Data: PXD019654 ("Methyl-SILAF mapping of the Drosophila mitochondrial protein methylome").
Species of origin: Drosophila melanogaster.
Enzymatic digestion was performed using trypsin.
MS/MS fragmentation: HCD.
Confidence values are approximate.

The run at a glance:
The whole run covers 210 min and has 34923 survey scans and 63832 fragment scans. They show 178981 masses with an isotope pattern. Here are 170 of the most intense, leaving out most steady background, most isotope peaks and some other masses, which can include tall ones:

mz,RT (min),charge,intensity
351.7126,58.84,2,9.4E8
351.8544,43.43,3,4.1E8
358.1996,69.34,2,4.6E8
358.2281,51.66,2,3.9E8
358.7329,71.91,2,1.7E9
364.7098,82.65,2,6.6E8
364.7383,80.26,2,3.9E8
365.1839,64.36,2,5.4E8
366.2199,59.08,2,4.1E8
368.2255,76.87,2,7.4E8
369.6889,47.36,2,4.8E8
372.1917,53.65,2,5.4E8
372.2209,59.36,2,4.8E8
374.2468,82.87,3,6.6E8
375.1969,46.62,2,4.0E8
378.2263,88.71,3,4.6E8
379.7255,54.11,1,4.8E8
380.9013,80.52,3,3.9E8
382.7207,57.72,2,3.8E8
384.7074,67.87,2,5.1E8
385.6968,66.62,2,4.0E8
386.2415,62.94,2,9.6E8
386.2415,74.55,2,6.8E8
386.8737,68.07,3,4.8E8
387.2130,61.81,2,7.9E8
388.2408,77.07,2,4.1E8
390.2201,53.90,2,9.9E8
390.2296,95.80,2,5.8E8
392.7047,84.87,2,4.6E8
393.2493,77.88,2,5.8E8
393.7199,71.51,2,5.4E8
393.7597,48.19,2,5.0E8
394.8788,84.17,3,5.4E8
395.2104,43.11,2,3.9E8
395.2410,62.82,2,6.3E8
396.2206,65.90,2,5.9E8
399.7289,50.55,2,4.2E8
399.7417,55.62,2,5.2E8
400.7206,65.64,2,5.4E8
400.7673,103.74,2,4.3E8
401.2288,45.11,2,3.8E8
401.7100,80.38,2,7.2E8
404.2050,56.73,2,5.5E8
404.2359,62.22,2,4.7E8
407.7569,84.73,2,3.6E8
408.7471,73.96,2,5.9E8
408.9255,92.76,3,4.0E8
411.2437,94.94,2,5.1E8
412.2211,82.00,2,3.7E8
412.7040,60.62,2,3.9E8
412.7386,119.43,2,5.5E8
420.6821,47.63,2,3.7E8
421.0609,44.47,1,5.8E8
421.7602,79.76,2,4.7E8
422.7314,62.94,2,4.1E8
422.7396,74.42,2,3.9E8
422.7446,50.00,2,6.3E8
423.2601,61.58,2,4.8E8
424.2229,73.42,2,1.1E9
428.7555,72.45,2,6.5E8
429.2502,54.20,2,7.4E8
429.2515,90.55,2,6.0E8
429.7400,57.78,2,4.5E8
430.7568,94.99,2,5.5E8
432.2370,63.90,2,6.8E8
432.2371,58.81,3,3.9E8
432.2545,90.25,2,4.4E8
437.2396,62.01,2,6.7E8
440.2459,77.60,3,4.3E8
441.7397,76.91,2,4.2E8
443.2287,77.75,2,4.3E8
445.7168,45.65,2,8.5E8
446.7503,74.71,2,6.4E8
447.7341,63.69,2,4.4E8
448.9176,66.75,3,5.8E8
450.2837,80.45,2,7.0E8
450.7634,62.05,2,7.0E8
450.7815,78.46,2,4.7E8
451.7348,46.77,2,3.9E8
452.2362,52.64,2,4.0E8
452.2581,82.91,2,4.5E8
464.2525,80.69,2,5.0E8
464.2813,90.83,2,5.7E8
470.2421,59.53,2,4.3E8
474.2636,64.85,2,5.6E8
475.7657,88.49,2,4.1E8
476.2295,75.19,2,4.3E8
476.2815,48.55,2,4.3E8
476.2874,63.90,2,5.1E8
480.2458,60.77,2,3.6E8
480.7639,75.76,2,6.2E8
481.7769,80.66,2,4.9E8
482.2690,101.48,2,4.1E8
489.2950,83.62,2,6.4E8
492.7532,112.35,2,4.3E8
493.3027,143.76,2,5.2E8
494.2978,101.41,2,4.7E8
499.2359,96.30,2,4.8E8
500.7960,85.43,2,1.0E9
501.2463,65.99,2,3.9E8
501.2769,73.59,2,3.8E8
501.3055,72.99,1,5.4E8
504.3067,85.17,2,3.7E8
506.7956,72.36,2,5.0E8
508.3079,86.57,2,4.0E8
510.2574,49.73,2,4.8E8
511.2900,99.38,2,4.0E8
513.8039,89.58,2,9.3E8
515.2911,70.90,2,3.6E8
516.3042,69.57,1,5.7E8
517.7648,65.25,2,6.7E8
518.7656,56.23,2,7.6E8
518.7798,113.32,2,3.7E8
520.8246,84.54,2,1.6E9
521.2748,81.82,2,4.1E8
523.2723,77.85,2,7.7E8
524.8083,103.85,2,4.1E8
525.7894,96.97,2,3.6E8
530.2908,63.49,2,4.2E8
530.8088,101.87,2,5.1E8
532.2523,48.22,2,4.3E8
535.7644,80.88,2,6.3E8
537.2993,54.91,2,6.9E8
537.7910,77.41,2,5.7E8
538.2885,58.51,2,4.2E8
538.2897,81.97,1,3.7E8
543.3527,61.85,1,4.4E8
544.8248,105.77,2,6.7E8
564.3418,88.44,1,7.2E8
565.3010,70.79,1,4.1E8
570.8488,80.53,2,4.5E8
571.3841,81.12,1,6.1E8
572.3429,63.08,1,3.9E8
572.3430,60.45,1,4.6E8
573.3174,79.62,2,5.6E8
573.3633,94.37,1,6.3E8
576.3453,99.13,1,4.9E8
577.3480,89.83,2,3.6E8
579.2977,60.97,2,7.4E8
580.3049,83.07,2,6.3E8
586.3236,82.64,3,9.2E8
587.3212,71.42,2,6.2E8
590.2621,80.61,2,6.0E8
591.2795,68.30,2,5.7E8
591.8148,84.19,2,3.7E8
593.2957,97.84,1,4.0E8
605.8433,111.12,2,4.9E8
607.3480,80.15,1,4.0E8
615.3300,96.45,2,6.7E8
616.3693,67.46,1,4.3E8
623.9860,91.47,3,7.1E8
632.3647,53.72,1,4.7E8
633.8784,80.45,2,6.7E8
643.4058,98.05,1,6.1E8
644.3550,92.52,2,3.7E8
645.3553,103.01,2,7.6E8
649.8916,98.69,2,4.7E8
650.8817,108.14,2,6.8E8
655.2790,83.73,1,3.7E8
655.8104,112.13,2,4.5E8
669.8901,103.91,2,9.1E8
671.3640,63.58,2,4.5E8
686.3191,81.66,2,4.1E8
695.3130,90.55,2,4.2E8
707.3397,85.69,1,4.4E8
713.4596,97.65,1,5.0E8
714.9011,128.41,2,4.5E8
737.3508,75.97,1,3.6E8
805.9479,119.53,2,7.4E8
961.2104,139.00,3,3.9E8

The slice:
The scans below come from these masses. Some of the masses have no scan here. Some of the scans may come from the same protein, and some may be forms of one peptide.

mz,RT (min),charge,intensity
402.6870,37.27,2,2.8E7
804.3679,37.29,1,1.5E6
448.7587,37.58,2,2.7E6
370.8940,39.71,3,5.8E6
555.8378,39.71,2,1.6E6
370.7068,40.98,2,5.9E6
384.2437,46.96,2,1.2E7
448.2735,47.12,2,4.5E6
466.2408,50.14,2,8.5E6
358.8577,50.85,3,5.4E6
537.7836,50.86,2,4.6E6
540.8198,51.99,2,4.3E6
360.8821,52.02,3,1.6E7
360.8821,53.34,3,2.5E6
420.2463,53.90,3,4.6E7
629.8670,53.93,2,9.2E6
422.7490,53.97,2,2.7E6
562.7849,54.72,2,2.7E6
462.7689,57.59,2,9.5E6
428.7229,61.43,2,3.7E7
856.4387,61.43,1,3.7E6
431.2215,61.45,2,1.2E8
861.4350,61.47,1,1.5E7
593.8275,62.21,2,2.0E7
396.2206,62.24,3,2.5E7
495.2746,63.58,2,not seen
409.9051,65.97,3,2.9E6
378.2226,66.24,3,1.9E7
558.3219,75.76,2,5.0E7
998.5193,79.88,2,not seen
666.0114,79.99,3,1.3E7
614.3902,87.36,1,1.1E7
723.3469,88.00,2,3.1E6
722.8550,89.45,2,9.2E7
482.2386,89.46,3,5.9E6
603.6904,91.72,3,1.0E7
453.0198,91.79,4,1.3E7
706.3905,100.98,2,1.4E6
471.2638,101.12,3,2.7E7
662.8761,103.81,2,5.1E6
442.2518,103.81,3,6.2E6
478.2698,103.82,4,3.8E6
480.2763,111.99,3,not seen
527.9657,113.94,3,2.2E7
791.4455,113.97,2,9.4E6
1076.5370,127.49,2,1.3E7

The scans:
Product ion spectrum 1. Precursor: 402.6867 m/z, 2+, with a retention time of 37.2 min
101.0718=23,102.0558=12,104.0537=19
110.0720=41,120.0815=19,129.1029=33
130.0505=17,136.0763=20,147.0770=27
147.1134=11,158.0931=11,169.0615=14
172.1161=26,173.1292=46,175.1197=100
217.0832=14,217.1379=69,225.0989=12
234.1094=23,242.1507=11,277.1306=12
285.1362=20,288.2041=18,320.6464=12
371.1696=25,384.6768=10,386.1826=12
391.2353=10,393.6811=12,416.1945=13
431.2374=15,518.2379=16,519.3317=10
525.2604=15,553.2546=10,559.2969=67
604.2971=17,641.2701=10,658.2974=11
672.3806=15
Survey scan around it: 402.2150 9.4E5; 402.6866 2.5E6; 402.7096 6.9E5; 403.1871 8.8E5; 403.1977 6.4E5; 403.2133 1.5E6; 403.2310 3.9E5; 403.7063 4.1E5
Assignment: QGTFHSQ (98%)
Matched peaks: 110.0720 = imm H | 147.0770 = y1+ | 371.1696 = y3+ | 101.0718 = a1+ | 234.1094 = y2+ | 120.0815 = imm F | 130.0505 = y1-NH3+ | 518.2379 = y4+ | 217.0832 = y2-NH3+ | 169.0615 = b2-NH3+ | 416.1945 = b4-H2O+ | 277.1306 = b5-H2O++ | 393.6811 = precursor-H2O++ | 320.6464 = b6-H2O++ | 386.1826 = internal TFH | 658.2974 = b6+ | 158.0931 = a2+ | 553.2546 = b5-H2O+ | 641.2701 = b6-NH3+

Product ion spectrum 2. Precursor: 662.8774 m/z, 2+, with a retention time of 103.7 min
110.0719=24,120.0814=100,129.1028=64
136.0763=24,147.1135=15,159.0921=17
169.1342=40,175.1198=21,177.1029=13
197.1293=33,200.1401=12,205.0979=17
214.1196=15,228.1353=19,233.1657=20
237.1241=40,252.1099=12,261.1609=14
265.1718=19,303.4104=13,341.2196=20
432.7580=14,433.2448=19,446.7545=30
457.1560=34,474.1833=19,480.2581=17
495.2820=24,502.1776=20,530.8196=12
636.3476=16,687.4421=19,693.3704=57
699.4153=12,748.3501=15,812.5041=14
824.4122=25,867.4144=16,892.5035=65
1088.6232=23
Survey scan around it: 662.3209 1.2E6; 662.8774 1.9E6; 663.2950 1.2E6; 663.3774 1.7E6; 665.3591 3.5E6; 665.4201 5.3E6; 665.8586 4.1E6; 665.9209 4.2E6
Assignment: KGGTQHLGLPVFA (55%)
Matched peaks: 120.0814 = imm F | 892.5035 = b9+ | 237.1241 = y2+ | 446.7545 = b9++ | 110.0719 = imm H | 495.2820 = b10++ | 1088.6232 = b11+ | 433.2448 = y4+ | 480.2581 = internal TQHL

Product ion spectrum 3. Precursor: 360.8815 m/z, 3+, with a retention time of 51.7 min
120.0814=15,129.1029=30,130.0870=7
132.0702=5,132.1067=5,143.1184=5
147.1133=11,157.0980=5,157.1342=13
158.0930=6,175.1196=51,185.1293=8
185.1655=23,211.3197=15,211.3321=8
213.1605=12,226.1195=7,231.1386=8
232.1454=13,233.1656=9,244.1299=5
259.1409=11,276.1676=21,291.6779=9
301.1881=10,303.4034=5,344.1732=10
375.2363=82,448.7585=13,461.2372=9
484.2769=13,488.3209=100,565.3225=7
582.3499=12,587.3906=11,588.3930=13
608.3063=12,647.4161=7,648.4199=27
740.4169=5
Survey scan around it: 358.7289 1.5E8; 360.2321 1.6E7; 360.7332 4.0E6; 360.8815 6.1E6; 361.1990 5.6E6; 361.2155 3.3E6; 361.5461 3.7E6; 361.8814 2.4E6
Assignment: IAGVSAPPGRR (99%)
Matched peaks: 175.1196 = y1+ | 484.2769 = y10++ | 157.1342 = a2+ | 448.7585 = y9++ | 582.3499 = y5+ | 291.6779 = y5++ | 185.1293 = b2+ | 565.3225 = y5-NH3+ | 226.1195 = internal GVS-H2O | 158.0930 = y1-NH3+ | 244.1299 = internal GVS | 740.4169 = y7+

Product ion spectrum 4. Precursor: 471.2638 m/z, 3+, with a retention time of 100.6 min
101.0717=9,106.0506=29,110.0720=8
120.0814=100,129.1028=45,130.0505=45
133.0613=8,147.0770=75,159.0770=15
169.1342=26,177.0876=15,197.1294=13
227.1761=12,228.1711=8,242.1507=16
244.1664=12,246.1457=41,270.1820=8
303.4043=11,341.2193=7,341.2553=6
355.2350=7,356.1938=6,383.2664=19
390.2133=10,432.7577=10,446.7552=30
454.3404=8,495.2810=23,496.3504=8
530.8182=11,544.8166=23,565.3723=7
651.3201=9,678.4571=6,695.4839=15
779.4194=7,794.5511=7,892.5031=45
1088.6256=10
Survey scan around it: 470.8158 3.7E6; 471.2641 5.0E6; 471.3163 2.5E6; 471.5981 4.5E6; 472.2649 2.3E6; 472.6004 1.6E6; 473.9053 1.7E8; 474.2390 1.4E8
Assignment: KGGTQHLGLPVFAS (90%)
Matched peaks: 120.0814 = imm F | 892.5031 = b9+ | 446.7552 = b9++ | 106.0506 = y1+ | 169.1342 = internal PV-CO | 495.2810 = b10++ | 544.8166 = b11++ | 177.0876 = y2+ | 159.0770 = y2-H2O+ | 197.1294 = internal PV | 390.2133 = b8++ | 1088.6256 = b11+ | 101.0717 = imm Q | 110.0720 = imm H | 779.4194 = b8+

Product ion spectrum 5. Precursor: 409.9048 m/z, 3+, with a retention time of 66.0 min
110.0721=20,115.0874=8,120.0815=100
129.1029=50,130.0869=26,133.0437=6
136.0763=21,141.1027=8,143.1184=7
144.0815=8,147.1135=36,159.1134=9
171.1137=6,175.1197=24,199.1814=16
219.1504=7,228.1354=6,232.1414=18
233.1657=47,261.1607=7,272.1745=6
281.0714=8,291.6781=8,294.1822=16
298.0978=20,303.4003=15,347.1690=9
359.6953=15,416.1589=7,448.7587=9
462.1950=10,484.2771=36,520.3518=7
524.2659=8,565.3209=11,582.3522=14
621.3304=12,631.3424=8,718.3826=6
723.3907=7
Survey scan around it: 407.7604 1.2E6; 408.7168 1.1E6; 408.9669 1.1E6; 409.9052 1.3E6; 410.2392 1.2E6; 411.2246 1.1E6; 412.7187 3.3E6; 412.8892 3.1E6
Compared with scan 3, this peptide measures about 147.07 Da heavier. The peaks in common include scan 3's y1+, y5+, y5++, y9++ and y10++.
Assignment: FIAGVSAPPGRR (80%)
Matched peaks: 120.0815 = imm F | 233.1657 = a2+ | 484.2771 = y10++ | 175.1197 = y1+ | 582.3522 = y5+ | 565.3209 = y5-NH3+ | 448.7587 = y9++ | 291.6781 = y5++ | 261.1607 = b2+ | 723.3907 = y7-NH3+ | 228.1354 = internal AGV

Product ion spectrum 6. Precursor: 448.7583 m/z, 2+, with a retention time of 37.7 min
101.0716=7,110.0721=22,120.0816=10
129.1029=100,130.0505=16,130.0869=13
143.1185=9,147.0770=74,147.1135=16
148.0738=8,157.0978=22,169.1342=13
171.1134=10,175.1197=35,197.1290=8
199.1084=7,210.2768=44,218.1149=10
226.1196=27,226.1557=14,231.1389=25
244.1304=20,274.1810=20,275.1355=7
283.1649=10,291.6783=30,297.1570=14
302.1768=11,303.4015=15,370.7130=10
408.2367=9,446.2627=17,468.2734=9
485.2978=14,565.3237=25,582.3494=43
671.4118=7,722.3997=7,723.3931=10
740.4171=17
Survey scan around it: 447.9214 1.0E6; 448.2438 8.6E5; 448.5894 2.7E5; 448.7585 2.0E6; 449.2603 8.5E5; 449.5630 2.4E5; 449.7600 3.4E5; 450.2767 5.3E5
Against scan 3, the neutral mass is about 184.12 Da lighter. The peaks in common include that scan's y1+, y5+, y5++ and y7+.
Assignment: GVSAPPGRR (99%)
Matched peaks: 129.1029 = a2+ | 582.3494 = y5+ | 175.1197 = y1+ | 291.6783 = y5++ | 226.1196 = b3-H2O+ | 565.3237 = y5-NH3+ | 157.0978 = b2+ | 244.1304 = b3+ | 740.4171 = y7+ | 297.1570 = b4-H2O+ | 485.2978 = y4+ | 283.1649 = y5-NH3++ | 723.3931 = y7-NH3+ | 370.7130 = y7++ | 468.2734 = y4-NH3+ | 408.2367 = internal PPGR | 722.3997 = b8+

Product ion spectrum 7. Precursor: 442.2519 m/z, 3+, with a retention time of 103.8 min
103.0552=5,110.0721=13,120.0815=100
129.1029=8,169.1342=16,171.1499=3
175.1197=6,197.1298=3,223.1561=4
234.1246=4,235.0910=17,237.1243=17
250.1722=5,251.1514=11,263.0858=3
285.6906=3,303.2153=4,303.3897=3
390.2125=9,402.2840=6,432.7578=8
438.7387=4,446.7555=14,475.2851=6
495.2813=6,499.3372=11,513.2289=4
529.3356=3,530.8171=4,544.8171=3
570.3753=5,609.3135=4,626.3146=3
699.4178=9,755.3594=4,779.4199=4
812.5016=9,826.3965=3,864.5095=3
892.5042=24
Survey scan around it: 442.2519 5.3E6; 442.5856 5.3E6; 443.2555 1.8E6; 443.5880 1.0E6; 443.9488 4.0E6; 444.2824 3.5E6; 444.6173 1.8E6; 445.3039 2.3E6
Against scan 4, the neutral mass is about 87.04 Da lighter. The peaks in common include scan 4's b8+, b8++, b9+, b9++, b10++ and b11++.
Assignment: KGGTQHLGLPVFA (80%)
Matched peaks: 120.0815 = imm F | 892.5042 = b9+ | 237.1243 = y2+ | 169.1342 = internal PV-CO | 446.7555 = b9++ | 110.0721 = imm H | 251.1514 = internal HL | 390.2125 = b8++ | 495.2813 = b10++ | 223.1561 = internal HL-CO | 779.4199 = b8+ | 609.3135 = b6+ | 197.1298 = internal PV | 544.8171 = b11++ | 864.5095 = a9+

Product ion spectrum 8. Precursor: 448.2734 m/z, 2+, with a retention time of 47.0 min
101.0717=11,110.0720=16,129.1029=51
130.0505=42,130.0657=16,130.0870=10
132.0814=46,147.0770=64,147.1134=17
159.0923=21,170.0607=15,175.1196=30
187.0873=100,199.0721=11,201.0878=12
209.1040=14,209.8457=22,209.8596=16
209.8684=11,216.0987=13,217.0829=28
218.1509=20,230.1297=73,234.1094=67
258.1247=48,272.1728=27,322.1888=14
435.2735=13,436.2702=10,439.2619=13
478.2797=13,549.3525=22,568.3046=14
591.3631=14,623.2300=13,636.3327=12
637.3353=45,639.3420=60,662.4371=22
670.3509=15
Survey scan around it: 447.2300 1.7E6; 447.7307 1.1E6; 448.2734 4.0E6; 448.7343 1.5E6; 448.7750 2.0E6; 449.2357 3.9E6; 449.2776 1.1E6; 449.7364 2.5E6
Assignment: VKHALISQ (95%)
Matched peaks: 234.1094 = y2+ | 147.0770 = y1+ | 130.0505 = y1-NH3+ | 217.0829 = y2-NH3+ | 549.3525 = b5+ | 662.4371 = b6+ | 110.0720 = imm H | 322.1888 = internal HAL | 435.2735 = internal HALI | 216.0987 = y2-H2O+ | 101.0717 = imm Q | 436.2702 = b4+

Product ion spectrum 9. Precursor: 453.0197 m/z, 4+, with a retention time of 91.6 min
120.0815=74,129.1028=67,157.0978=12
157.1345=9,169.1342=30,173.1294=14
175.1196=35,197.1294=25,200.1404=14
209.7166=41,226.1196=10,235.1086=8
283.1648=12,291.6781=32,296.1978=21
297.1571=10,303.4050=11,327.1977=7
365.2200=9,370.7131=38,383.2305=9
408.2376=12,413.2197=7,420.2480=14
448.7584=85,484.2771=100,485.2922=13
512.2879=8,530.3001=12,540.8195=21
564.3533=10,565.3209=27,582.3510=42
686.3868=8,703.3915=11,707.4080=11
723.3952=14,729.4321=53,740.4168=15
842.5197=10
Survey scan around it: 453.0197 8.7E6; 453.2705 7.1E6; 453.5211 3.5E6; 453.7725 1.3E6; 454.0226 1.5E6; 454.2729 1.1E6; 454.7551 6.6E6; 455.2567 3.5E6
Relative to scan 3, the neutral mass is about 728.43 Da heavier. The peaks in common include scan 3's y1+, y5++, y7+, y9++ and y10++.
Assignment: AKPVVSFIAGVSAPPGRR (98%)
Matched peaks: 484.2771 = y10++ | 448.7584 = y9++ | 120.0815 = imm F | 129.1028 = internal GV-CO | 729.4321 = b7+ | 370.7131 = y7++ | 175.1196 = y1+ | 291.6781 = y5++ | 169.1342 = internal PV-CO | 565.3209 = y5-NH3+ | 197.1294 = internal PV | 540.8195 = y11++ | 296.1978 = internal PVV | 740.4168 = y7+ | 200.1404 = b2+ | 420.2480 = y8++ | 723.3952 = y7-NH3+ | 485.2922 = y4+ | 530.3001 = internal PVVSF | 157.0978 = internal GV | 408.2376 = internal PPGR | 283.1648 = y5-NH3++ | 707.4080 = y14++ | 842.5197 = b8+ | 564.3533 = b6-H2O+ | 383.2305 = internal PVVS | 365.2200 = b7++ | 235.1086 = internal SF | 327.1977 = y6++

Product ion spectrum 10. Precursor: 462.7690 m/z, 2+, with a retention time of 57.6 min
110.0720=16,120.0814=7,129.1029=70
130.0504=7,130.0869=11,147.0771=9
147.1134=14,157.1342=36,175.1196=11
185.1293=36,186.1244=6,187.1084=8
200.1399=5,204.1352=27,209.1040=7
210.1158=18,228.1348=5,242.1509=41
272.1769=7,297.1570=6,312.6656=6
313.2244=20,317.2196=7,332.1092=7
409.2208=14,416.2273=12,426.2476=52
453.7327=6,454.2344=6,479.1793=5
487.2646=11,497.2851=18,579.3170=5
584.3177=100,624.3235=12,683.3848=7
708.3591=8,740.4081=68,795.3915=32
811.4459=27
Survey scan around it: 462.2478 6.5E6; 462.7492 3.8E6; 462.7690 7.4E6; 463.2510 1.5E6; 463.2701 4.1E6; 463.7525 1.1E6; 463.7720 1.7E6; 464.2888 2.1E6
Against scan 3, the neutral mass is about 156.10 Da lighter. The peaks in common include that scan's b2+ and y1+. Moved by the same mass: that scan's y5+ to 426.2476 (y4+ here), y7+ to 584.3177 (y6+ here).
Assignment: IAGVSAPPGR (99%)
Matched peaks: 584.3177 = y6+ | 740.4081 = y8+ | 426.2476 = y4+ | 242.1509 = b3+ | 185.1293 = b2+ | 157.1342 = a2+ | 811.4459 = y9+ | 497.2851 = y5+ | 409.2208 = y4-NH3+ | 175.1196 = y1+ | 187.1084 = internal VS | 683.3848 = y7+ | 228.1348 = internal AGV

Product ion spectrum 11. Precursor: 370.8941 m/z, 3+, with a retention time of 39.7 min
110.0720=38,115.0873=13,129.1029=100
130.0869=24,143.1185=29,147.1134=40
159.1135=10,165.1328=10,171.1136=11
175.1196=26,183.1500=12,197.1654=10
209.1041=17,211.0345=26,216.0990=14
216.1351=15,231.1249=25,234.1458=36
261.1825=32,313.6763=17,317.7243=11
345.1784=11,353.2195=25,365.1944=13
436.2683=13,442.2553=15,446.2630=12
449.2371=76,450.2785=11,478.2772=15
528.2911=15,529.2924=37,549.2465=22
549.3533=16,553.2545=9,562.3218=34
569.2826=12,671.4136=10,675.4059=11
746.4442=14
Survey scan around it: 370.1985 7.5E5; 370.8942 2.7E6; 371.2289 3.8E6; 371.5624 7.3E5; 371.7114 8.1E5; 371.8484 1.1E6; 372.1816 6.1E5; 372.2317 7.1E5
Relative to scan 8, the neutral mass is about 215.13 Da heavier. Recurring here: that scan's b4+ and b5+. Shifted by that mass: scan 8's y2+ to 449.2371 (y4+ here).
Assignment: VKHALISQSK (99%)
Matched peaks: 129.1029 = y1-H2O+ | 449.2371 = y4+ | 147.1134 = y1+ | 110.0720 = imm H | 234.1458 = y2+ | 562.3218 = y5+ | 130.0869 = y1-NH3+ | 549.3533 = b5+ | 442.2553 = y8++ | 216.1351 = y2-H2O+ | 746.4442 = y7+ | 436.2683 = b4+ | 345.1784 = y3-NH3+ | 675.4059 = y6+

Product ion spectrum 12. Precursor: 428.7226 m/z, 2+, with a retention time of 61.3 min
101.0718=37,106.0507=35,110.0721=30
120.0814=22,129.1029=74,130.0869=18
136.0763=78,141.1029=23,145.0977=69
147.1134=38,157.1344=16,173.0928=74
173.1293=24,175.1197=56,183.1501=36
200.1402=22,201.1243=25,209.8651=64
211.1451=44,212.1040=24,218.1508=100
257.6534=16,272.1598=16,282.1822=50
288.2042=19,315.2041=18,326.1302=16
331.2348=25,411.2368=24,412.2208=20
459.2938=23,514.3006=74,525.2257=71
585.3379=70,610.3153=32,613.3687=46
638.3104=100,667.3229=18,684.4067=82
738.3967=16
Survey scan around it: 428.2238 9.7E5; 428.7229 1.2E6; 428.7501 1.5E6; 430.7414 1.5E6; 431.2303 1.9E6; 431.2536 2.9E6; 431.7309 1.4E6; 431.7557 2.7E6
Assignment: MGHAGAIIS (98%)
Matched peaks: 638.3104 = b7+ | 525.2257 = b6+ | 106.0507 = y1+ | 610.3153 = a7+ | 110.0721 = imm H | 201.1243 = y2-H2O+ | 326.1302 = b3+

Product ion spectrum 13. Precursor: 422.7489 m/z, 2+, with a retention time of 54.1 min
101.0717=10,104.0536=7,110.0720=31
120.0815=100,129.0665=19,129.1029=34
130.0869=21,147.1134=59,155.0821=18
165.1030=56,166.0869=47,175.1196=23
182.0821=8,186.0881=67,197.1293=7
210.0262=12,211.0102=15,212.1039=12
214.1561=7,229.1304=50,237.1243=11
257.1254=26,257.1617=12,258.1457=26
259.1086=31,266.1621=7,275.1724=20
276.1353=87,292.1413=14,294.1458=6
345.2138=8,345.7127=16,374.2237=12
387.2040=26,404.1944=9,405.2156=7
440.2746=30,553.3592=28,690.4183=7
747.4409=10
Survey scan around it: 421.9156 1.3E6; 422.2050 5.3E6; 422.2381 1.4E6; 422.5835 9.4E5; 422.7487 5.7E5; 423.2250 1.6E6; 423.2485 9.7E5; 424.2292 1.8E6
Assignment: PGHIHKR (99%)
Matched peaks: 110.0720 = imm H | 440.2746 = y3+ | 553.3592 = y4+ | 175.1196 = y1+ | 155.0821 = b2+ | 345.7127 = y5++ | 292.1413 = b3+ | 374.2237 = y6++ | 747.4409 = y6+ | 690.4183 = y5+

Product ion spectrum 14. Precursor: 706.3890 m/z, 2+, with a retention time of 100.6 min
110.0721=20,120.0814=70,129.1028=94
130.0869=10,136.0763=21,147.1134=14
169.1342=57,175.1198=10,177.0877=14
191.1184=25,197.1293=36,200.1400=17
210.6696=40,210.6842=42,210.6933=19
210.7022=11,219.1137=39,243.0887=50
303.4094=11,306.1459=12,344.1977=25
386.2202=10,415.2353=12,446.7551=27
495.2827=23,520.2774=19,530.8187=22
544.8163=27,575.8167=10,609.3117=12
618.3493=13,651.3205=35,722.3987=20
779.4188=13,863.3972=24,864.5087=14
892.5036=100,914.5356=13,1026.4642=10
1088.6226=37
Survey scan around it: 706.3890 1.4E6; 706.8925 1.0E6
Same neutral mass as scan 4, at another charge and at about the same time. The peaks in common include that scan's b8+, b9+, b9++, b10++, b11+, b11++ and y2+.
Assignment: KGGTQHLGLPVFAS (99%)
Matched peaks: 892.5036 = b9+ | 120.0814 = imm F | 169.1342 = internal PV-CO | 219.1137 = internal FA | 1088.6226 = b11+ | 197.1293 = internal PV | 544.8163 = b11++ | 446.7551 = b9++ | 191.1184 = internal FA-CO | 344.1977 = b4+ | 495.2827 = b10++ | 110.0721 = imm H | 722.3987 = b7+ | 520.2774 = y5+ | 864.5087 = a9+ | 177.0877 = y2+ | 779.4188 = b8+ | 618.3493 = b12++ | 306.1459 = y3-H2O+ | 609.3117 = b6+ | 415.2353 = internal PVFA

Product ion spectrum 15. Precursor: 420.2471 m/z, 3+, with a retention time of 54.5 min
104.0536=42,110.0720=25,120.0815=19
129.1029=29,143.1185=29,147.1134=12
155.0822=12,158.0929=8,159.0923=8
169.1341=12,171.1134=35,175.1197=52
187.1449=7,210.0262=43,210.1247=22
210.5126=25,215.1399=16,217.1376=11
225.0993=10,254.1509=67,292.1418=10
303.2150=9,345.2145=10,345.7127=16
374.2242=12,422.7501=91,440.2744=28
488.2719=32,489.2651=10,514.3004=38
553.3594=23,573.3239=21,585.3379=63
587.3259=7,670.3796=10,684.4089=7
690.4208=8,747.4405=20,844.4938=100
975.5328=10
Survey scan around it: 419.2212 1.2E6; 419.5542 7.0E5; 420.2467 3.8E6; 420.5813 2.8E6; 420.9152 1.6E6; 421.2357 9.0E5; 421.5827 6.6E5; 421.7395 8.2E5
Compared with scan 13, the neutral mass is about 414.24 Da heavier. The peaks in common include that scan's y1+, y3+, y4+, y5+, y5++, y6+ and y6++.
Assignment: IGIMPGHIHKR (99%)
Matched peaks: 844.4938 = y7+ | 422.7501 = y7++ | 175.1197 = y1+ | 104.0536 = imm M | 171.1134 = b2+ | 488.2719 = y8++ | 143.1185 = a2+ | 440.2744 = y3+ | 110.0720 = imm H | 553.3594 = y4+ | 573.3239 = y10++ | 747.4405 = y6+ | 345.7127 = y5++ | 374.2242 = y6++ | 155.0822 = internal PG | 292.1418 = internal PGH | 975.5328 = y8+ | 670.3796 = internal PGHIHK | 303.2150 = y2+ | 690.4208 = y5+ | 158.0929 = y1-NH3+

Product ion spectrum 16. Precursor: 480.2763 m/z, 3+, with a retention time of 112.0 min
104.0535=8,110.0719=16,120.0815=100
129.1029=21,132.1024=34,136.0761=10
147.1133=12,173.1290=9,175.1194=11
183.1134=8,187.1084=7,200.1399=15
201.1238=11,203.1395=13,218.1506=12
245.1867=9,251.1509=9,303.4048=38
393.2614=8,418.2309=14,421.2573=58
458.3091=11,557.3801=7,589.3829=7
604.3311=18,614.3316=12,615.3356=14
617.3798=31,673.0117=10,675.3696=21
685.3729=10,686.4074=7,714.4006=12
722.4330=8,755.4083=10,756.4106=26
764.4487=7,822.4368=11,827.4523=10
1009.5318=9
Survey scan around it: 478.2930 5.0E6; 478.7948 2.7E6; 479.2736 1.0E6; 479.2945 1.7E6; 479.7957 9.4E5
Assignment: HLGLPVFASVAEAK (99%)
Matched peaks: 120.0815 = imm F | 421.2573 = b4+ | 617.3798 = b6+ | 129.1029 = y1-H2O+ | 675.3696 = y7+ | 604.3311 = y6+ | 110.0719 = imm H | 200.1399 = y2-H2O+ | 418.2309 = y4+ | 218.1506 = y2+ | 147.1133 = y1+ | 201.1238 = y2-NH3+ | 822.4368 = y8+ | 251.1509 = b2+ | 393.2614 = a4+ | 187.1084 = internal SV | 589.3829 = a6+ | 764.4487 = b7+

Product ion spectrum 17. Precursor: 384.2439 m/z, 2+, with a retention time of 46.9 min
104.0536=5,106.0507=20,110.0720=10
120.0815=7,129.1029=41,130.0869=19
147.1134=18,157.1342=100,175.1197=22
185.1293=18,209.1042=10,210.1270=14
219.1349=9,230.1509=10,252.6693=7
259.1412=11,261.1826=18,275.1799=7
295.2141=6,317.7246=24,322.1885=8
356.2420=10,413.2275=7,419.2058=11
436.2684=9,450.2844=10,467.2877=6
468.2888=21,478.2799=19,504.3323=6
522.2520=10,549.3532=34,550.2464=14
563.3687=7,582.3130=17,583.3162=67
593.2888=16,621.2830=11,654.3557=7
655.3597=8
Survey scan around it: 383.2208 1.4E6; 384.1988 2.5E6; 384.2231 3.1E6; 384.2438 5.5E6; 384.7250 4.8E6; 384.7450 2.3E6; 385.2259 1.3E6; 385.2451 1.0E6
Relative to scan 8, this peptide measures about 128.06 Da lighter. Shared peaks include that scan's b4+ and b5+. Shifted by that mass: scan 8's y2+ to 106.0507 (y1+ here).
Assignment: VKHALIS (85%)
Matched peaks: 549.3532 = b5+ | 106.0507 = y1+ | 210.1270 = b4-NH3++ | 110.0720 = imm H | 219.1349 = y2+ | 436.2684 = b4+ | 275.1799 = b5++

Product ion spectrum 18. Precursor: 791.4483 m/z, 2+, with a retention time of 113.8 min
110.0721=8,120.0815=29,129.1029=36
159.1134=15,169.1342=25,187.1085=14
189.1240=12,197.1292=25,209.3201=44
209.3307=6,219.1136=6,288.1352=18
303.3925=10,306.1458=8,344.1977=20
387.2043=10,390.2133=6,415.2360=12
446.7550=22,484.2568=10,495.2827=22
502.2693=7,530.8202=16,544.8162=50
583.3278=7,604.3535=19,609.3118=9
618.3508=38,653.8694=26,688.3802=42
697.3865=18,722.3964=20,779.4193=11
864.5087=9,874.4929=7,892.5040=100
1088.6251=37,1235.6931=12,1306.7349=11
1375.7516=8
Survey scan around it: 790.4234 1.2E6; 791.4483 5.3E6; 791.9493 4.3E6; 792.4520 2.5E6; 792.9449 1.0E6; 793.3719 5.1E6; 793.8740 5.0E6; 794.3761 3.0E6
Against scan 4, the neutral mass is about 170.11 Da heavier. Recurring here: that scan's b8+, b8++, b9+, b9++, b10++, b11+ and b11++.
Assignment: KGGTQHLGLPVFASVA (99%)
Matched peaks: 892.5040 = b9+ | 544.8162 = b11++ | 688.3802 = b14-H2O++ | 618.3508 = b12++ | 1088.6251 = b11+ | 120.0815 = imm F | 653.8694 = b13++ | 169.1342 = internal PV-CO | 197.1292 = internal PV | 495.2827 = b10++ | 446.7550 = b9++ | 722.3964 = b7+ | 344.1977 = b4+ | 697.3865 = b14++ | 288.1352 = internal FAS-H2O | 159.1134 = internal SV-CO | 187.1085 = internal SV | 189.1240 = y2+ | 415.2360 = internal PVFA | 1235.6931 = b12+ | 779.4193 = b8+ | 1306.7349 = b13+ | 609.3118 = b6+ | 864.5087 = a9+ | 1375.7516 = b14-H2O+ | 306.1458 = internal FAS | 110.0721 = imm H | 874.4929 = b9-H2O+ | 502.2693 = internal PVFAS | 219.1136 = internal FA | 390.2133 = b8++

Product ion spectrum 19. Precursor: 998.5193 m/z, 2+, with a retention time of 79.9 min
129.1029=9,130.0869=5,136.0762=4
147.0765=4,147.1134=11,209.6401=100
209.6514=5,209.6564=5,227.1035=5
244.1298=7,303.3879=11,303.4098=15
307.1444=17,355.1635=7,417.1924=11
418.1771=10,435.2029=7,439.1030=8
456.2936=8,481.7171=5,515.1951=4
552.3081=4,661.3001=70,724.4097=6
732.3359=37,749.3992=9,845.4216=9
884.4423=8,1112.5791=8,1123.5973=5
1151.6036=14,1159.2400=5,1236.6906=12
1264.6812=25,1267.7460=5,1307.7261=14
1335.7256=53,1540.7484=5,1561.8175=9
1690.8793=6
Assignment: SRLVGPNC(+57.02)PGIIAPEQC(+57.02)K (90%)
Matched peaks: 661.3001 = y5+ | 1335.7256 = b13+ | 732.3359 = y6+ | 1264.6812 = b12+ | 307.1444 = y2+ | 1307.7261 = a13+ | 1151.6036 = b11+ | 1236.6906 = a12+ | 147.1134 = y1+ | 417.1924 = y3-H2O+ | 418.1771 = y3-NH3+ | 129.1029 = y1-H2O+ | 1561.8175 = b15+ | 845.4216 = y7+ | 884.4423 = b8+ | 456.2936 = b4+ | 1112.5791 = y10+ | 355.1635 = internal PEQ | 435.2029 = y3+ | 724.4097 = b7+ | 130.0869 = y1-NH3+ | 227.1035 = internal PE | 515.1951 = internal PEQC(+57.02)

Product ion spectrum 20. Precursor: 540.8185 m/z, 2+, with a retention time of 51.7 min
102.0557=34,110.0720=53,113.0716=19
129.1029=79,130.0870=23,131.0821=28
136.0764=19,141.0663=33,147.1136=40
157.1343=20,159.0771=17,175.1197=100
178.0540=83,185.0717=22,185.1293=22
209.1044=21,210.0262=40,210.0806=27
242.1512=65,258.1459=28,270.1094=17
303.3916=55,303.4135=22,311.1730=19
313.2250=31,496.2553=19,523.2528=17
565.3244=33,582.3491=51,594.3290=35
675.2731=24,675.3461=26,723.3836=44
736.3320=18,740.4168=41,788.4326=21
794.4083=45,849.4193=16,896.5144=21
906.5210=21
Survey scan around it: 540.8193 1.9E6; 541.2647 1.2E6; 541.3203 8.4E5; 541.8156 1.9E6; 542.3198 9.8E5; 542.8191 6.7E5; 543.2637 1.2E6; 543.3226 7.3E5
Same neutral mass as scan 3, at another charge and at about the same time. Shared peaks include scan 3's b2+, y1+, y5+ and y7+.
Assignment: IAGVSAPPGRR (99%)
Matched peaks: 175.1197 = y1+ | 242.1512 = b3+ | 582.3491 = y5+ | 740.4168 = y7+ | 565.3244 = y5-NH3+ | 258.1459 = internal VSA | 185.1293 = b2+ | 906.5210 = b10+ | 896.5144 = y9+ | 157.1343 = a2+

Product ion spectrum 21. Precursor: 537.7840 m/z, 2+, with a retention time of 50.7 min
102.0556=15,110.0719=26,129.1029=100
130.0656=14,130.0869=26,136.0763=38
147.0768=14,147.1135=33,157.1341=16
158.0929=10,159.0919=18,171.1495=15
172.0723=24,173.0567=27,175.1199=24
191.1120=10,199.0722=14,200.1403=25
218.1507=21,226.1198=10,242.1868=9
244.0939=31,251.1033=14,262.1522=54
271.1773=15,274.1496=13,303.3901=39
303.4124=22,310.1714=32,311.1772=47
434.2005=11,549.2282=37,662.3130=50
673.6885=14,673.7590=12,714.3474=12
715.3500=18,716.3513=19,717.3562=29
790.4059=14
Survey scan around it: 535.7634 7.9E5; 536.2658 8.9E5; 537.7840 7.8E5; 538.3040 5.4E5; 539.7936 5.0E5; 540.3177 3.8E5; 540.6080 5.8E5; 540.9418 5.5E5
Assignment: GNLKLN(+0.98)GDSR (99%)
Matched peaks: 262.1522 = y2+ | 662.3130 = y6+ | 549.2282 = y5+ | 175.1199 = y1+ | 172.0723 = b2+ | 790.4059 = y7+ | 434.2005 = y4+ | 158.0929 = y1-NH3+

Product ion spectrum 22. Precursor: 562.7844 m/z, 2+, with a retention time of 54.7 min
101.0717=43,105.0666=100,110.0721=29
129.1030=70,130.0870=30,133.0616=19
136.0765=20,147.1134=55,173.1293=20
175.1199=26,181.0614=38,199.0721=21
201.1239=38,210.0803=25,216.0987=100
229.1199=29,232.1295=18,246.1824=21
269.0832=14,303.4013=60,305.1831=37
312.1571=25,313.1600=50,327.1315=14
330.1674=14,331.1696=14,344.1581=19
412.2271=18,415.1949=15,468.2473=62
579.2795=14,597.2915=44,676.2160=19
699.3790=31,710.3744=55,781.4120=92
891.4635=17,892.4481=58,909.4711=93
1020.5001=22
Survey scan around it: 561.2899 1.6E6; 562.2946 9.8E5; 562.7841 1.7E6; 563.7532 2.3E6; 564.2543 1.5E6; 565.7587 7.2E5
Assignment: SQQALEYGTK (99%)
Matched peaks: 216.0987 = b2+ | 909.4711 = y8+ | 781.4120 = y7+ | 129.1030 = y1-H2O+ | 468.2473 = y4+ | 892.4481 = y8-NH3+ | 710.3744 = y6+ | 147.1134 = y1+ | 597.2915 = y5+ | 101.0717 = imm Q | 305.1831 = y3+ | 130.0870 = y1-NH3+ | 1020.5001 = y9-NH3+ | 199.0721 = b2-NH3+ | 136.0765 = imm Y | 344.1581 = b3+ | 891.4635 = y8-H2O+ | 415.1949 = b4+ | 327.1315 = b3-NH3+ | 579.2795 = y5-H2O+

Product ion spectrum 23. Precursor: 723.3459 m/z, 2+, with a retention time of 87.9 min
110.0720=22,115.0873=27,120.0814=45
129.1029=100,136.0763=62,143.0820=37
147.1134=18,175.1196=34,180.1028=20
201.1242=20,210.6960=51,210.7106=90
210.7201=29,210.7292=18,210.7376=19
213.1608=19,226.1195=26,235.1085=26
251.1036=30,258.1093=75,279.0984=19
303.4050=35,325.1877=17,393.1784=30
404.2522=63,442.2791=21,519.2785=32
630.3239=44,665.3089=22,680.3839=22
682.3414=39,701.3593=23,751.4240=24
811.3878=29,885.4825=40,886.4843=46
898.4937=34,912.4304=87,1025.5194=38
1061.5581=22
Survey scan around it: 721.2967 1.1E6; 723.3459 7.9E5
Assignment: AADYLTEYN(+0.98)SGIK (99%)
Matched peaks: 129.1029 = y1-H2O+ | 912.4304 = y8+ | 258.1093 = b3+ | 404.2522 = y4+ | 136.0763 = imm Y | 682.3414 = y6+ | 1025.5194 = y9+ | 143.0820 = b2+ | 519.2785 = y5+ | 811.3878 = y7+ | 115.0873 = a2+ | 147.1134 = y1+

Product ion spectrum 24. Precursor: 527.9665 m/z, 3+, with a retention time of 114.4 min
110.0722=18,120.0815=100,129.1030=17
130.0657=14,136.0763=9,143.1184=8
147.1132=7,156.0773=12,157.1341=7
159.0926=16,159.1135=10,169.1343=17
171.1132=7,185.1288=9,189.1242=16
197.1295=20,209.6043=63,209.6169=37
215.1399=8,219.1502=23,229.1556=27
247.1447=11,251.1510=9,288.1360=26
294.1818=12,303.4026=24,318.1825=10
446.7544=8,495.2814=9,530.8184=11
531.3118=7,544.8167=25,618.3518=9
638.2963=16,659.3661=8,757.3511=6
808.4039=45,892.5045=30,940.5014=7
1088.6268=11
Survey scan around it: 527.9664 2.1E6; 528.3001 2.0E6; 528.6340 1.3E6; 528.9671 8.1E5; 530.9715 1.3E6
Same neutral mass as scan 18, in a different charge state. Recurring here: scan 18's b9+, b9++, b10++, b11+, b11++, b12++ and y2+.
Assignment: KGGTQHLGLPVFASVA (85%)
Matched peaks: 120.0815 = imm F | 892.5045 = b9+ | 544.8167 = b11++ | 110.0722 = imm H | 189.1242 = y2+ | 1088.6268 = b11+ | 318.1825 = internal VFA | 618.3518 = b12++ | 495.2814 = b10++ | 446.7544 = b9++ | 171.1132 = y2-H2O+

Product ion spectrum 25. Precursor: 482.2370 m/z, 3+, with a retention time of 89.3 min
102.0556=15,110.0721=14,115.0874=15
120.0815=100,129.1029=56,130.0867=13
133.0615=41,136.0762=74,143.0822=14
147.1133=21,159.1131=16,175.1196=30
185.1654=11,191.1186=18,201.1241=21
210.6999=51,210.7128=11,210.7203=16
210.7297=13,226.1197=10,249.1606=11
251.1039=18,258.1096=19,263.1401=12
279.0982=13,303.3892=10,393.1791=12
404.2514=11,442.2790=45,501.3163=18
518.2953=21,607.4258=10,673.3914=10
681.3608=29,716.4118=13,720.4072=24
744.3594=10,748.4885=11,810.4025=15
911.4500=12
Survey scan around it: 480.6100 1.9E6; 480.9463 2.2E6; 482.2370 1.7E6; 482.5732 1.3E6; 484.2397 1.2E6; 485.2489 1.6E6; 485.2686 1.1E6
Relative to scan 23, the neutral mass is about 0.99 Da lighter. The peaks in common include scan 23's b2+, b3+, y1+ and y4+. Shifted by that mass: that scan's y5+ to 518.2953, y6+ to 681.3608, y7+ to 810.4025, y8+ to 911.4500.
Assignment: AADYLTEYNSGIK (99%)
Matched peaks: 136.0762 = imm Y | 129.1029 = y1-H2O+ | 681.3608 = y6+ | 518.2953 = y5+ | 147.1133 = y1+ | 258.1096 = b3+ | 159.1131 = y3++ | 810.4025 = y7+ | 102.0556 = imm E | 115.0874 = a2+ | 143.0822 = b2+ | 130.0867 = y1-NH3+ | 911.4500 = y8+ | 404.2514 = y4+

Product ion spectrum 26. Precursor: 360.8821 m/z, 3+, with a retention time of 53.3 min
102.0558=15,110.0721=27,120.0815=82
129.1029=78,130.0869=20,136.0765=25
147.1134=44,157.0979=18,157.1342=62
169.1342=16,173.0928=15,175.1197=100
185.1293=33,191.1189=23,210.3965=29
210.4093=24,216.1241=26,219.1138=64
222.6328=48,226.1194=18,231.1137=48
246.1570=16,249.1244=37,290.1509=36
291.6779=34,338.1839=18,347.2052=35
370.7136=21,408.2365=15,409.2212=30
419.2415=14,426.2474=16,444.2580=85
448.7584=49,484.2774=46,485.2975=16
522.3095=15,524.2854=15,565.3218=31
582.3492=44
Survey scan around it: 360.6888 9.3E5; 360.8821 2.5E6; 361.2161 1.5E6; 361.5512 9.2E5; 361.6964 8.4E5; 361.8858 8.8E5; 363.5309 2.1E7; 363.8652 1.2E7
Same precursor as scan 3, but 2 min later. Shared peaks include that scan's b2+, y1+, y5+, y5++, y9++ and y10++.
Assignment: IAGVSAPPGRR (99%)
Matched peaks: 175.1197 = y1+ | 157.1342 = a2+ | 448.7584 = y9++ | 484.2774 = y10++ | 582.3492 = y5+ | 291.6779 = y5++ | 185.1293 = b2+ | 565.3218 = y5-NH3+ | 370.7136 = y7++ | 485.2975 = y4+ | 408.2365 = internal PPGR

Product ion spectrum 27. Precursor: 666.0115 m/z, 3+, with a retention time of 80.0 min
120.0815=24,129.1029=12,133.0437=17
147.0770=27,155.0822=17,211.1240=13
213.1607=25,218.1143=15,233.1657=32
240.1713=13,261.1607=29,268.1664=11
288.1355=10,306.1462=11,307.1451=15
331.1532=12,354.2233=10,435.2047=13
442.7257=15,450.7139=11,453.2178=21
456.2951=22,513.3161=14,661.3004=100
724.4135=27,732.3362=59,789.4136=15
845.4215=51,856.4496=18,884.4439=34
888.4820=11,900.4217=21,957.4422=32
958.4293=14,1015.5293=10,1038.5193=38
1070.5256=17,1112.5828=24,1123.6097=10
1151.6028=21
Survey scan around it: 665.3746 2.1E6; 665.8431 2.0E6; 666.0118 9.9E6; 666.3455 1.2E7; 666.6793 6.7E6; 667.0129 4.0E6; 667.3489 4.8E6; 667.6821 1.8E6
Same neutral mass as scan 19, in a different charge state and at about the same time. The peaks in common include scan 19's b8+, b11+, y2+, y3+, y5+, y6+, y7+ and y10+.
Assignment: SRLVGPNC(+57.02)PGIIAPEQC(+57.02)K (99%)
Matched peaks: 661.3004 = y5+ | 732.3362 = y6+ | 845.4215 = y7+ | 1038.5193 = b10+ | 884.4439 = b8+ | 724.4135 = b7+ | 213.1607 = internal LV | 1112.5828 = y10+ | 456.2951 = b4+ | 1151.6028 = b11+ | 856.4496 = a8+ | 133.0437 = imm C(cam) | 155.0822 = internal GP | 442.7257 = b8++ | 307.1451 = y2+ | 513.3161 = b5+ | 435.2047 = y3+ | 129.1029 = y1-H2O+ | 331.1532 = y5++ | 268.1664 = internal PGI | 1015.5293 = y9+ | 1123.6097 = a11+

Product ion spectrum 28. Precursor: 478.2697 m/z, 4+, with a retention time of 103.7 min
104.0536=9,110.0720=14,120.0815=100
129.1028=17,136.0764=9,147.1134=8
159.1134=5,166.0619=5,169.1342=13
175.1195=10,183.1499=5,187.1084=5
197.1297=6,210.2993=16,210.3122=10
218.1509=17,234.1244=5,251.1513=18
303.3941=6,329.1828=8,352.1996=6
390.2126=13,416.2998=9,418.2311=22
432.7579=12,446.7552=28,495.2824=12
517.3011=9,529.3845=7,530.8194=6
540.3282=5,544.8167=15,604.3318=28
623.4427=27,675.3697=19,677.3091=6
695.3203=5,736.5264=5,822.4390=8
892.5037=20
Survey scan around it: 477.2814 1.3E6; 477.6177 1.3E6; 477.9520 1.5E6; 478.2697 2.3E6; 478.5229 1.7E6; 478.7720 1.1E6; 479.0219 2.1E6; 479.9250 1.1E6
Against scan 18, the neutral mass is about 328.17 Da heavier. The peaks in common include scan 18's b8++, b9+, b9++, b10++ and b11++. Moved by the same mass: that scan's y2+ to 517.3011 (y5+ here).
Assignment: KGGTQHLGLPVFASVAEAK (99%)
Matched peaks: 120.0815 = imm F | 446.7552 = b9++ | 604.3318 = y6+ | 418.2311 = y4+ | 892.5037 = b9+ | 675.3697 = y7+ | 251.1513 = internal HL | 129.1028 = y1-H2O+ | 218.1509 = y2+ | 544.8167 = b11++ | 110.0720 = imm H | 169.1342 = internal PV-CO | 390.2126 = b8++ | 495.2824 = b10++ | 517.3011 = y5+ | 147.1134 = y1+ | 329.1828 = y3-H2O+ | 822.4390 = y8+ | 197.1297 = internal PV | 159.1134 = internal SV-CO | 187.1084 = internal SV

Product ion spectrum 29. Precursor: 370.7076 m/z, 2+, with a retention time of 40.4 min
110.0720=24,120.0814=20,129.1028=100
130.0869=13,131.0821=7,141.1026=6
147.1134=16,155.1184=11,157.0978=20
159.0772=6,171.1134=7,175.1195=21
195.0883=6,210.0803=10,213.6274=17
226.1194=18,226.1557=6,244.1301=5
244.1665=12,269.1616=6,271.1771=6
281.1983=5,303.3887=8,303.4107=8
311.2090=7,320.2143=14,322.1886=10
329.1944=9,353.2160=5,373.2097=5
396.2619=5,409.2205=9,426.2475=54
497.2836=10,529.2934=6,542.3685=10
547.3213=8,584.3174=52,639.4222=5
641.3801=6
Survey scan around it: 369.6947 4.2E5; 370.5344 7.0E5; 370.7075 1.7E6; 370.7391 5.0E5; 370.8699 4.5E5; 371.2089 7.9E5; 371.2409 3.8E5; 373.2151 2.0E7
Against scan 6, this peptide measures about 156.10 Da lighter. Recurring here: scan 6's b2+, b3+ and y1+. Moved by the same mass, divided by the ion's charge: scan 6's y4+ to 329.1944 (y3+ here), y5+ to 426.2475 (y4+ here), y5++ to 213.6274 (y4++ here), y7+ to 584.3174 (y6+ here).
Assignment: GVSAPPGR (99%)
Matched peaks: 129.1028 = a2+ | 426.2475 = y4+ | 584.3174 = y6+ | 175.1195 = y1+ | 157.0978 = b2+ | 226.1194 = b3-H2O+ | 213.6274 = y4++ | 497.2836 = y5+ | 329.1944 = y3+ | 409.2205 = y4-NH3+ | 131.0821 = internal SA-CO | 159.0772 = internal SA | 244.1301 = b3+

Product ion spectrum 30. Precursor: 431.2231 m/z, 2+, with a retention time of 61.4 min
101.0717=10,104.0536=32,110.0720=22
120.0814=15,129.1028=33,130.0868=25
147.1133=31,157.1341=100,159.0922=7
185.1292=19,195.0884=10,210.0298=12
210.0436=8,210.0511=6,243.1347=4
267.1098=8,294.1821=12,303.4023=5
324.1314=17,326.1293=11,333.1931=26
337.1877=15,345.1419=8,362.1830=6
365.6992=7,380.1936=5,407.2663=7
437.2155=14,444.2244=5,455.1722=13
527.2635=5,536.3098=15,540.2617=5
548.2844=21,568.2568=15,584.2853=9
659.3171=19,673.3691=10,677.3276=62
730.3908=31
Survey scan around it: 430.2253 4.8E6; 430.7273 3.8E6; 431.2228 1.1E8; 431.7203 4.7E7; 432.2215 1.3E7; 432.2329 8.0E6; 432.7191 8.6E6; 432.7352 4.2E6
Assignment: MGHELFK (90%)
Matched peaks: 129.1028 = y1-H2O+ | 104.0536 = imm M | 730.3908 = y6+ | 147.1133 = y1+ | 130.0868 = y1-NH3+ | 110.0720 = imm H | 324.1314 = internal GHE | 120.0814 = imm F | 536.3098 = y4+ | 568.2568 = b5+ | 337.1877 = y5++ | 437.2155 = internal GHEL | 455.1722 = b4+ | 294.1821 = y2+ | 326.1293 = b3+ | 673.3691 = y5+ | 365.6992 = y6++ | 407.2663 = y3+ | 362.1830 = internal HEL-H2O | 380.1936 = internal HEL | 540.2617 = a5+ | 527.2635 = internal HELF

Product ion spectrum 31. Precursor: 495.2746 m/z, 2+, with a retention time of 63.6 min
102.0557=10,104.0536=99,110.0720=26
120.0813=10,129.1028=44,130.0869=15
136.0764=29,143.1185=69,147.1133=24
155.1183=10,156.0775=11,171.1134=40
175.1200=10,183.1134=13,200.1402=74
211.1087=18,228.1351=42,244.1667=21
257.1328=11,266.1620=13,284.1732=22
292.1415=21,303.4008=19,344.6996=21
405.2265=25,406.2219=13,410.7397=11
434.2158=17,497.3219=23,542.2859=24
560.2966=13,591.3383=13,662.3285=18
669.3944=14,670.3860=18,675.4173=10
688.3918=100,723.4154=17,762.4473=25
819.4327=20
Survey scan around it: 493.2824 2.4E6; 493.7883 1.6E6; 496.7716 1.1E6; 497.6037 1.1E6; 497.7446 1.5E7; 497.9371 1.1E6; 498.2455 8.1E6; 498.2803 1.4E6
Assignment: GIMPGHIHK (99%)
Matched peaks: 688.3918 = y6+ | 104.0536 = imm M | 143.1185 = a2+ | 129.1028 = y1-H2O+ | 171.1134 = b2+ | 110.0720 = imm H | 405.2265 = internal PGHI | 147.1133 = y1+ | 542.2859 = internal PGHIH | 284.1732 = y2+ | 292.1415 = internal PGH | 344.6996 = y6++ | 819.4327 = y7+ | 130.0869 = y1-NH3+ | 591.3383 = y5+ | 266.1620 = y2-H2O+

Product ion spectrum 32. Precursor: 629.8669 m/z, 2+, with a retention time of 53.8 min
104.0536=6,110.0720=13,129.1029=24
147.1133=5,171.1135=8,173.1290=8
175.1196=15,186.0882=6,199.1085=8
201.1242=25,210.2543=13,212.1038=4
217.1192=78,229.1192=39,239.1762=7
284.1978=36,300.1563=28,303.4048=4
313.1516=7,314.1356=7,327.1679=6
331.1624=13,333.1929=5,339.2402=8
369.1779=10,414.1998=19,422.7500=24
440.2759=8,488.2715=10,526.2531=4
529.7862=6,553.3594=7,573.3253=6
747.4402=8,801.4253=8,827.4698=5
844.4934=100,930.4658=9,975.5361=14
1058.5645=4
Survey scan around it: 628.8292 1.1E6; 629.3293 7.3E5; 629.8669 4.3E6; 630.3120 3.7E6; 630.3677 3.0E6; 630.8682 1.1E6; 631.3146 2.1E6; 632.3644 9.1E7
Same neutral mass as scan 15, in a different charge state. Shared peaks include that scan's y3+, y4+, y6+, y7+, y7++, y8+, y8++ and y10++.
Assignment: IGIMPGHIHKR (99%)
Matched peaks: 844.4934 = y7+ | 284.1978 = b3+ | 422.7500 = y7++ | 175.1196 = y1+ | 975.5361 = y8+ | 110.0720 = imm H | 488.2715 = y8++ | 747.4402 = y6+ | 171.1135 = b2+ | 440.2759 = y3+ | 553.3594 = y4+ | 104.0536 = imm M | 573.3253 = y10++ | 827.4698 = y7-NH3+

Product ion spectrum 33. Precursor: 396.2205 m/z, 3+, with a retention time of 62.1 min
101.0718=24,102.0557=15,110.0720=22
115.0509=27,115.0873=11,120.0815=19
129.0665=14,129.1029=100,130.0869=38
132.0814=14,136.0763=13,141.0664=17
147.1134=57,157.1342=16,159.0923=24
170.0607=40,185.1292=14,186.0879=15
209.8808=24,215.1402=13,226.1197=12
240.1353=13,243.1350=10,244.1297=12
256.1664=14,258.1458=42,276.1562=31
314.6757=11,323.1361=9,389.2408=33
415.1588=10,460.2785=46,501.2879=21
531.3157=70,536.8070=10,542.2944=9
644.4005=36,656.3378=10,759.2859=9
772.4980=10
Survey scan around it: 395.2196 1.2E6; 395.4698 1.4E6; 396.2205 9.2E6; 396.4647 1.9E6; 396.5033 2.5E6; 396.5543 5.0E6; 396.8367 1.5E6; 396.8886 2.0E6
Assignment: GGANDKIAALEK (99%)
Matched peaks: 129.1029 = y1-H2O+ | 531.3157 = y5+ | 147.1134 = y1+ | 460.2785 = y4+ | 258.1458 = y2-H2O+ | 130.0869 = y1-NH3+ | 644.4005 = y6+ | 389.2408 = y3+ | 276.1562 = y2+ | 115.0509 = b2+ | 101.0718 = internal GA-CO | 501.2879 = y9++ | 157.1342 = internal IA-CO | 102.0557 = imm E | 186.0879 = b3+ | 185.1292 = internal IA | 129.0665 = internal GA | 256.1664 = internal IAA | 215.1402 = internal LE-CO | 244.1297 = internal DK | 243.1350 = internal LE | 415.1588 = b5+ | 772.4980 = y7+ | 536.8070 = y10++ | 656.3378 = b7+

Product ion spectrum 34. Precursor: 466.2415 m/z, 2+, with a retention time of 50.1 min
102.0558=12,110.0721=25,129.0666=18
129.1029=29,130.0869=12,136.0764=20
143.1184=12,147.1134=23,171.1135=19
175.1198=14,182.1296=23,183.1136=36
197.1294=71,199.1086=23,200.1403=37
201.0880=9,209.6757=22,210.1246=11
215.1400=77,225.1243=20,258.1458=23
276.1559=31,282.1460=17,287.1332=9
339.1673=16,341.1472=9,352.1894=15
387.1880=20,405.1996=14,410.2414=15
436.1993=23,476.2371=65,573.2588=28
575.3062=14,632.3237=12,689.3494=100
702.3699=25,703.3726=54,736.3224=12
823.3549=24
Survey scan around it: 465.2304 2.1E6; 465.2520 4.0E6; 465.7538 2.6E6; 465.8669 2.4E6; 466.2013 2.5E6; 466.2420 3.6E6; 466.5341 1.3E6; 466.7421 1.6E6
Assignment: EIGGVAEEK (99%)
Matched peaks: 689.3494 = y7+ | 215.1400 = a2+ | 476.2371 = y4+ | 276.1559 = y2+ | 129.1029 = y1-H2O+ | 147.1134 = y1+ | 258.1458 = y2-H2O+ | 387.1880 = y3-H2O+ | 225.1243 = b2-H2O+ | 171.1135 = internal IG | 282.1460 = b3-H2O+ | 339.1673 = b4-H2O+ | 575.3062 = y5+ | 405.1996 = y3+ | 102.0558 = a1+ | 130.0869 = y1-NH3+ | 632.3237 = y6+ | 143.1184 = internal IG-CO | 201.0880 = internal AE

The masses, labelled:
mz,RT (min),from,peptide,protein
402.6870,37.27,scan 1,QGTFHSQ,Scsalpha1
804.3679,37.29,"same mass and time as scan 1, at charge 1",QGTFHSQ,Scsalpha1
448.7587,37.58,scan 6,GVSAPPGRR,Scsalpha1
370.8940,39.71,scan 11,VKHALISQSK,Scsalpha1
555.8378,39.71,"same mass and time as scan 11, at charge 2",VKHALISQSK,Scsalpha1
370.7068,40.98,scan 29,GVSAPPGR,Scsalpha1
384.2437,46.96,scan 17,VKHALIS,Scsalpha1
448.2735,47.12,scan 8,VKHALISQ,Scsalpha1
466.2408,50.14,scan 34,EIGGVAEEK,Scsalpha1
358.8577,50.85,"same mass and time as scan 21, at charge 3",GNLKLN(+0.98)GDSR,Scsalpha1
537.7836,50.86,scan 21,GNLKLN(+0.98)GDSR,Scsalpha1
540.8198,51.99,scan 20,IAGVSAPPGRR,Scsalpha1
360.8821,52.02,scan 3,IAGVSAPPGRR,Scsalpha1
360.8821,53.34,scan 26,IAGVSAPPGRR,Scsalpha1
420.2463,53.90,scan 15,IGIMPGHIHKR,Scsalpha1
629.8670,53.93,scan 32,IGIMPGHIHKR,Scsalpha1
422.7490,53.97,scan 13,PGHIHKR,Scsalpha1
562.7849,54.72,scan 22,SQQALEYGTK,Scsalpha1
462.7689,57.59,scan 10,IAGVSAPPGR,Scsalpha1
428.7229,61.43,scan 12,MGHAGAIIS,Scsalpha1
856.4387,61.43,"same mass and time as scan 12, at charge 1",MGHAGAIIS,Scsalpha1
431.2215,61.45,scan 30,MGHELFK,Scsalpha1
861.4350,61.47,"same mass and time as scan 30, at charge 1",MGHELFK,Scsalpha1
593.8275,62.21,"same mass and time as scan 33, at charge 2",GGANDKIAALEK,Scsalpha1
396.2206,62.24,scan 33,GGANDKIAALEK,Scsalpha1
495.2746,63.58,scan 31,GIMPGHIHK,Scsalpha1
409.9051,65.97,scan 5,FIAGVSAPPGRR (uncertain),"Scsalpha1, if the peptide is right"
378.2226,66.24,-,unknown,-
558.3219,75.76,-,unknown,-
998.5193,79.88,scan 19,SRLVGPNC(+57.02)PGIIAPEQC(+57.02)K,Scsalpha1
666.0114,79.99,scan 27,SRLVGPNC(+57.02)PGIIAPEQC(+57.02)K,Scsalpha1
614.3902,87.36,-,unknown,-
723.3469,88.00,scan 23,AADYLTEYN(+0.98)SGIK,Scsalpha1
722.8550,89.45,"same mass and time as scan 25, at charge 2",AADYLTEYNSGIK,Scsalpha1
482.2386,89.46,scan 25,AADYLTEYNSGIK,Scsalpha1
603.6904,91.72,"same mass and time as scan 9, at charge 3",AKPVVSFIAGVSAPPGRR,Scsalpha1
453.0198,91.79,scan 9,AKPVVSFIAGVSAPPGRR,Scsalpha1
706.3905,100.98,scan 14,KGGTQHLGLPVFAS,Scsalpha1
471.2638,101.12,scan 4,KGGTQHLGLPVFAS,Scsalpha1
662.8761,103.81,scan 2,KGGTQHLGLPVFA (uncertain),"Scsalpha1, if the peptide is right"
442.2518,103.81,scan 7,KGGTQHLGLPVFA (uncertain),"Scsalpha1, if the peptide is right"
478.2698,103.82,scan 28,KGGTQHLGLPVFASVAEAK,Scsalpha1
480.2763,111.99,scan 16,HLGLPVFASVAEAK,Scsalpha1
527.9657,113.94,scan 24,KGGTQHLGLPVFASVA,Scsalpha1
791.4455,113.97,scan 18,KGGTQHLGLPVFASVA,Scsalpha1
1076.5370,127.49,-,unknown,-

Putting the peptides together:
- Scans 1, 3, 4, 6, 8, 9, 10, 11, 12, 13, 14, 15, 16, 17, 18, 19, 20, 21, 22, 23, 24, 25, 26, 27, 28, 29, 30, 31, 32, 33 and 34: 24 peptides of Succinate--CoA ligase [ADP/GDP-forming] subunit alpha, mitochondrial (Scsalpha1, Q94522). These scans cover residues 30-39, 49-63, 72-90, 137-175, 239-287, 291-302 and 314-320 of its 328 residues. Scans 2, 5 and 7 may belong here too.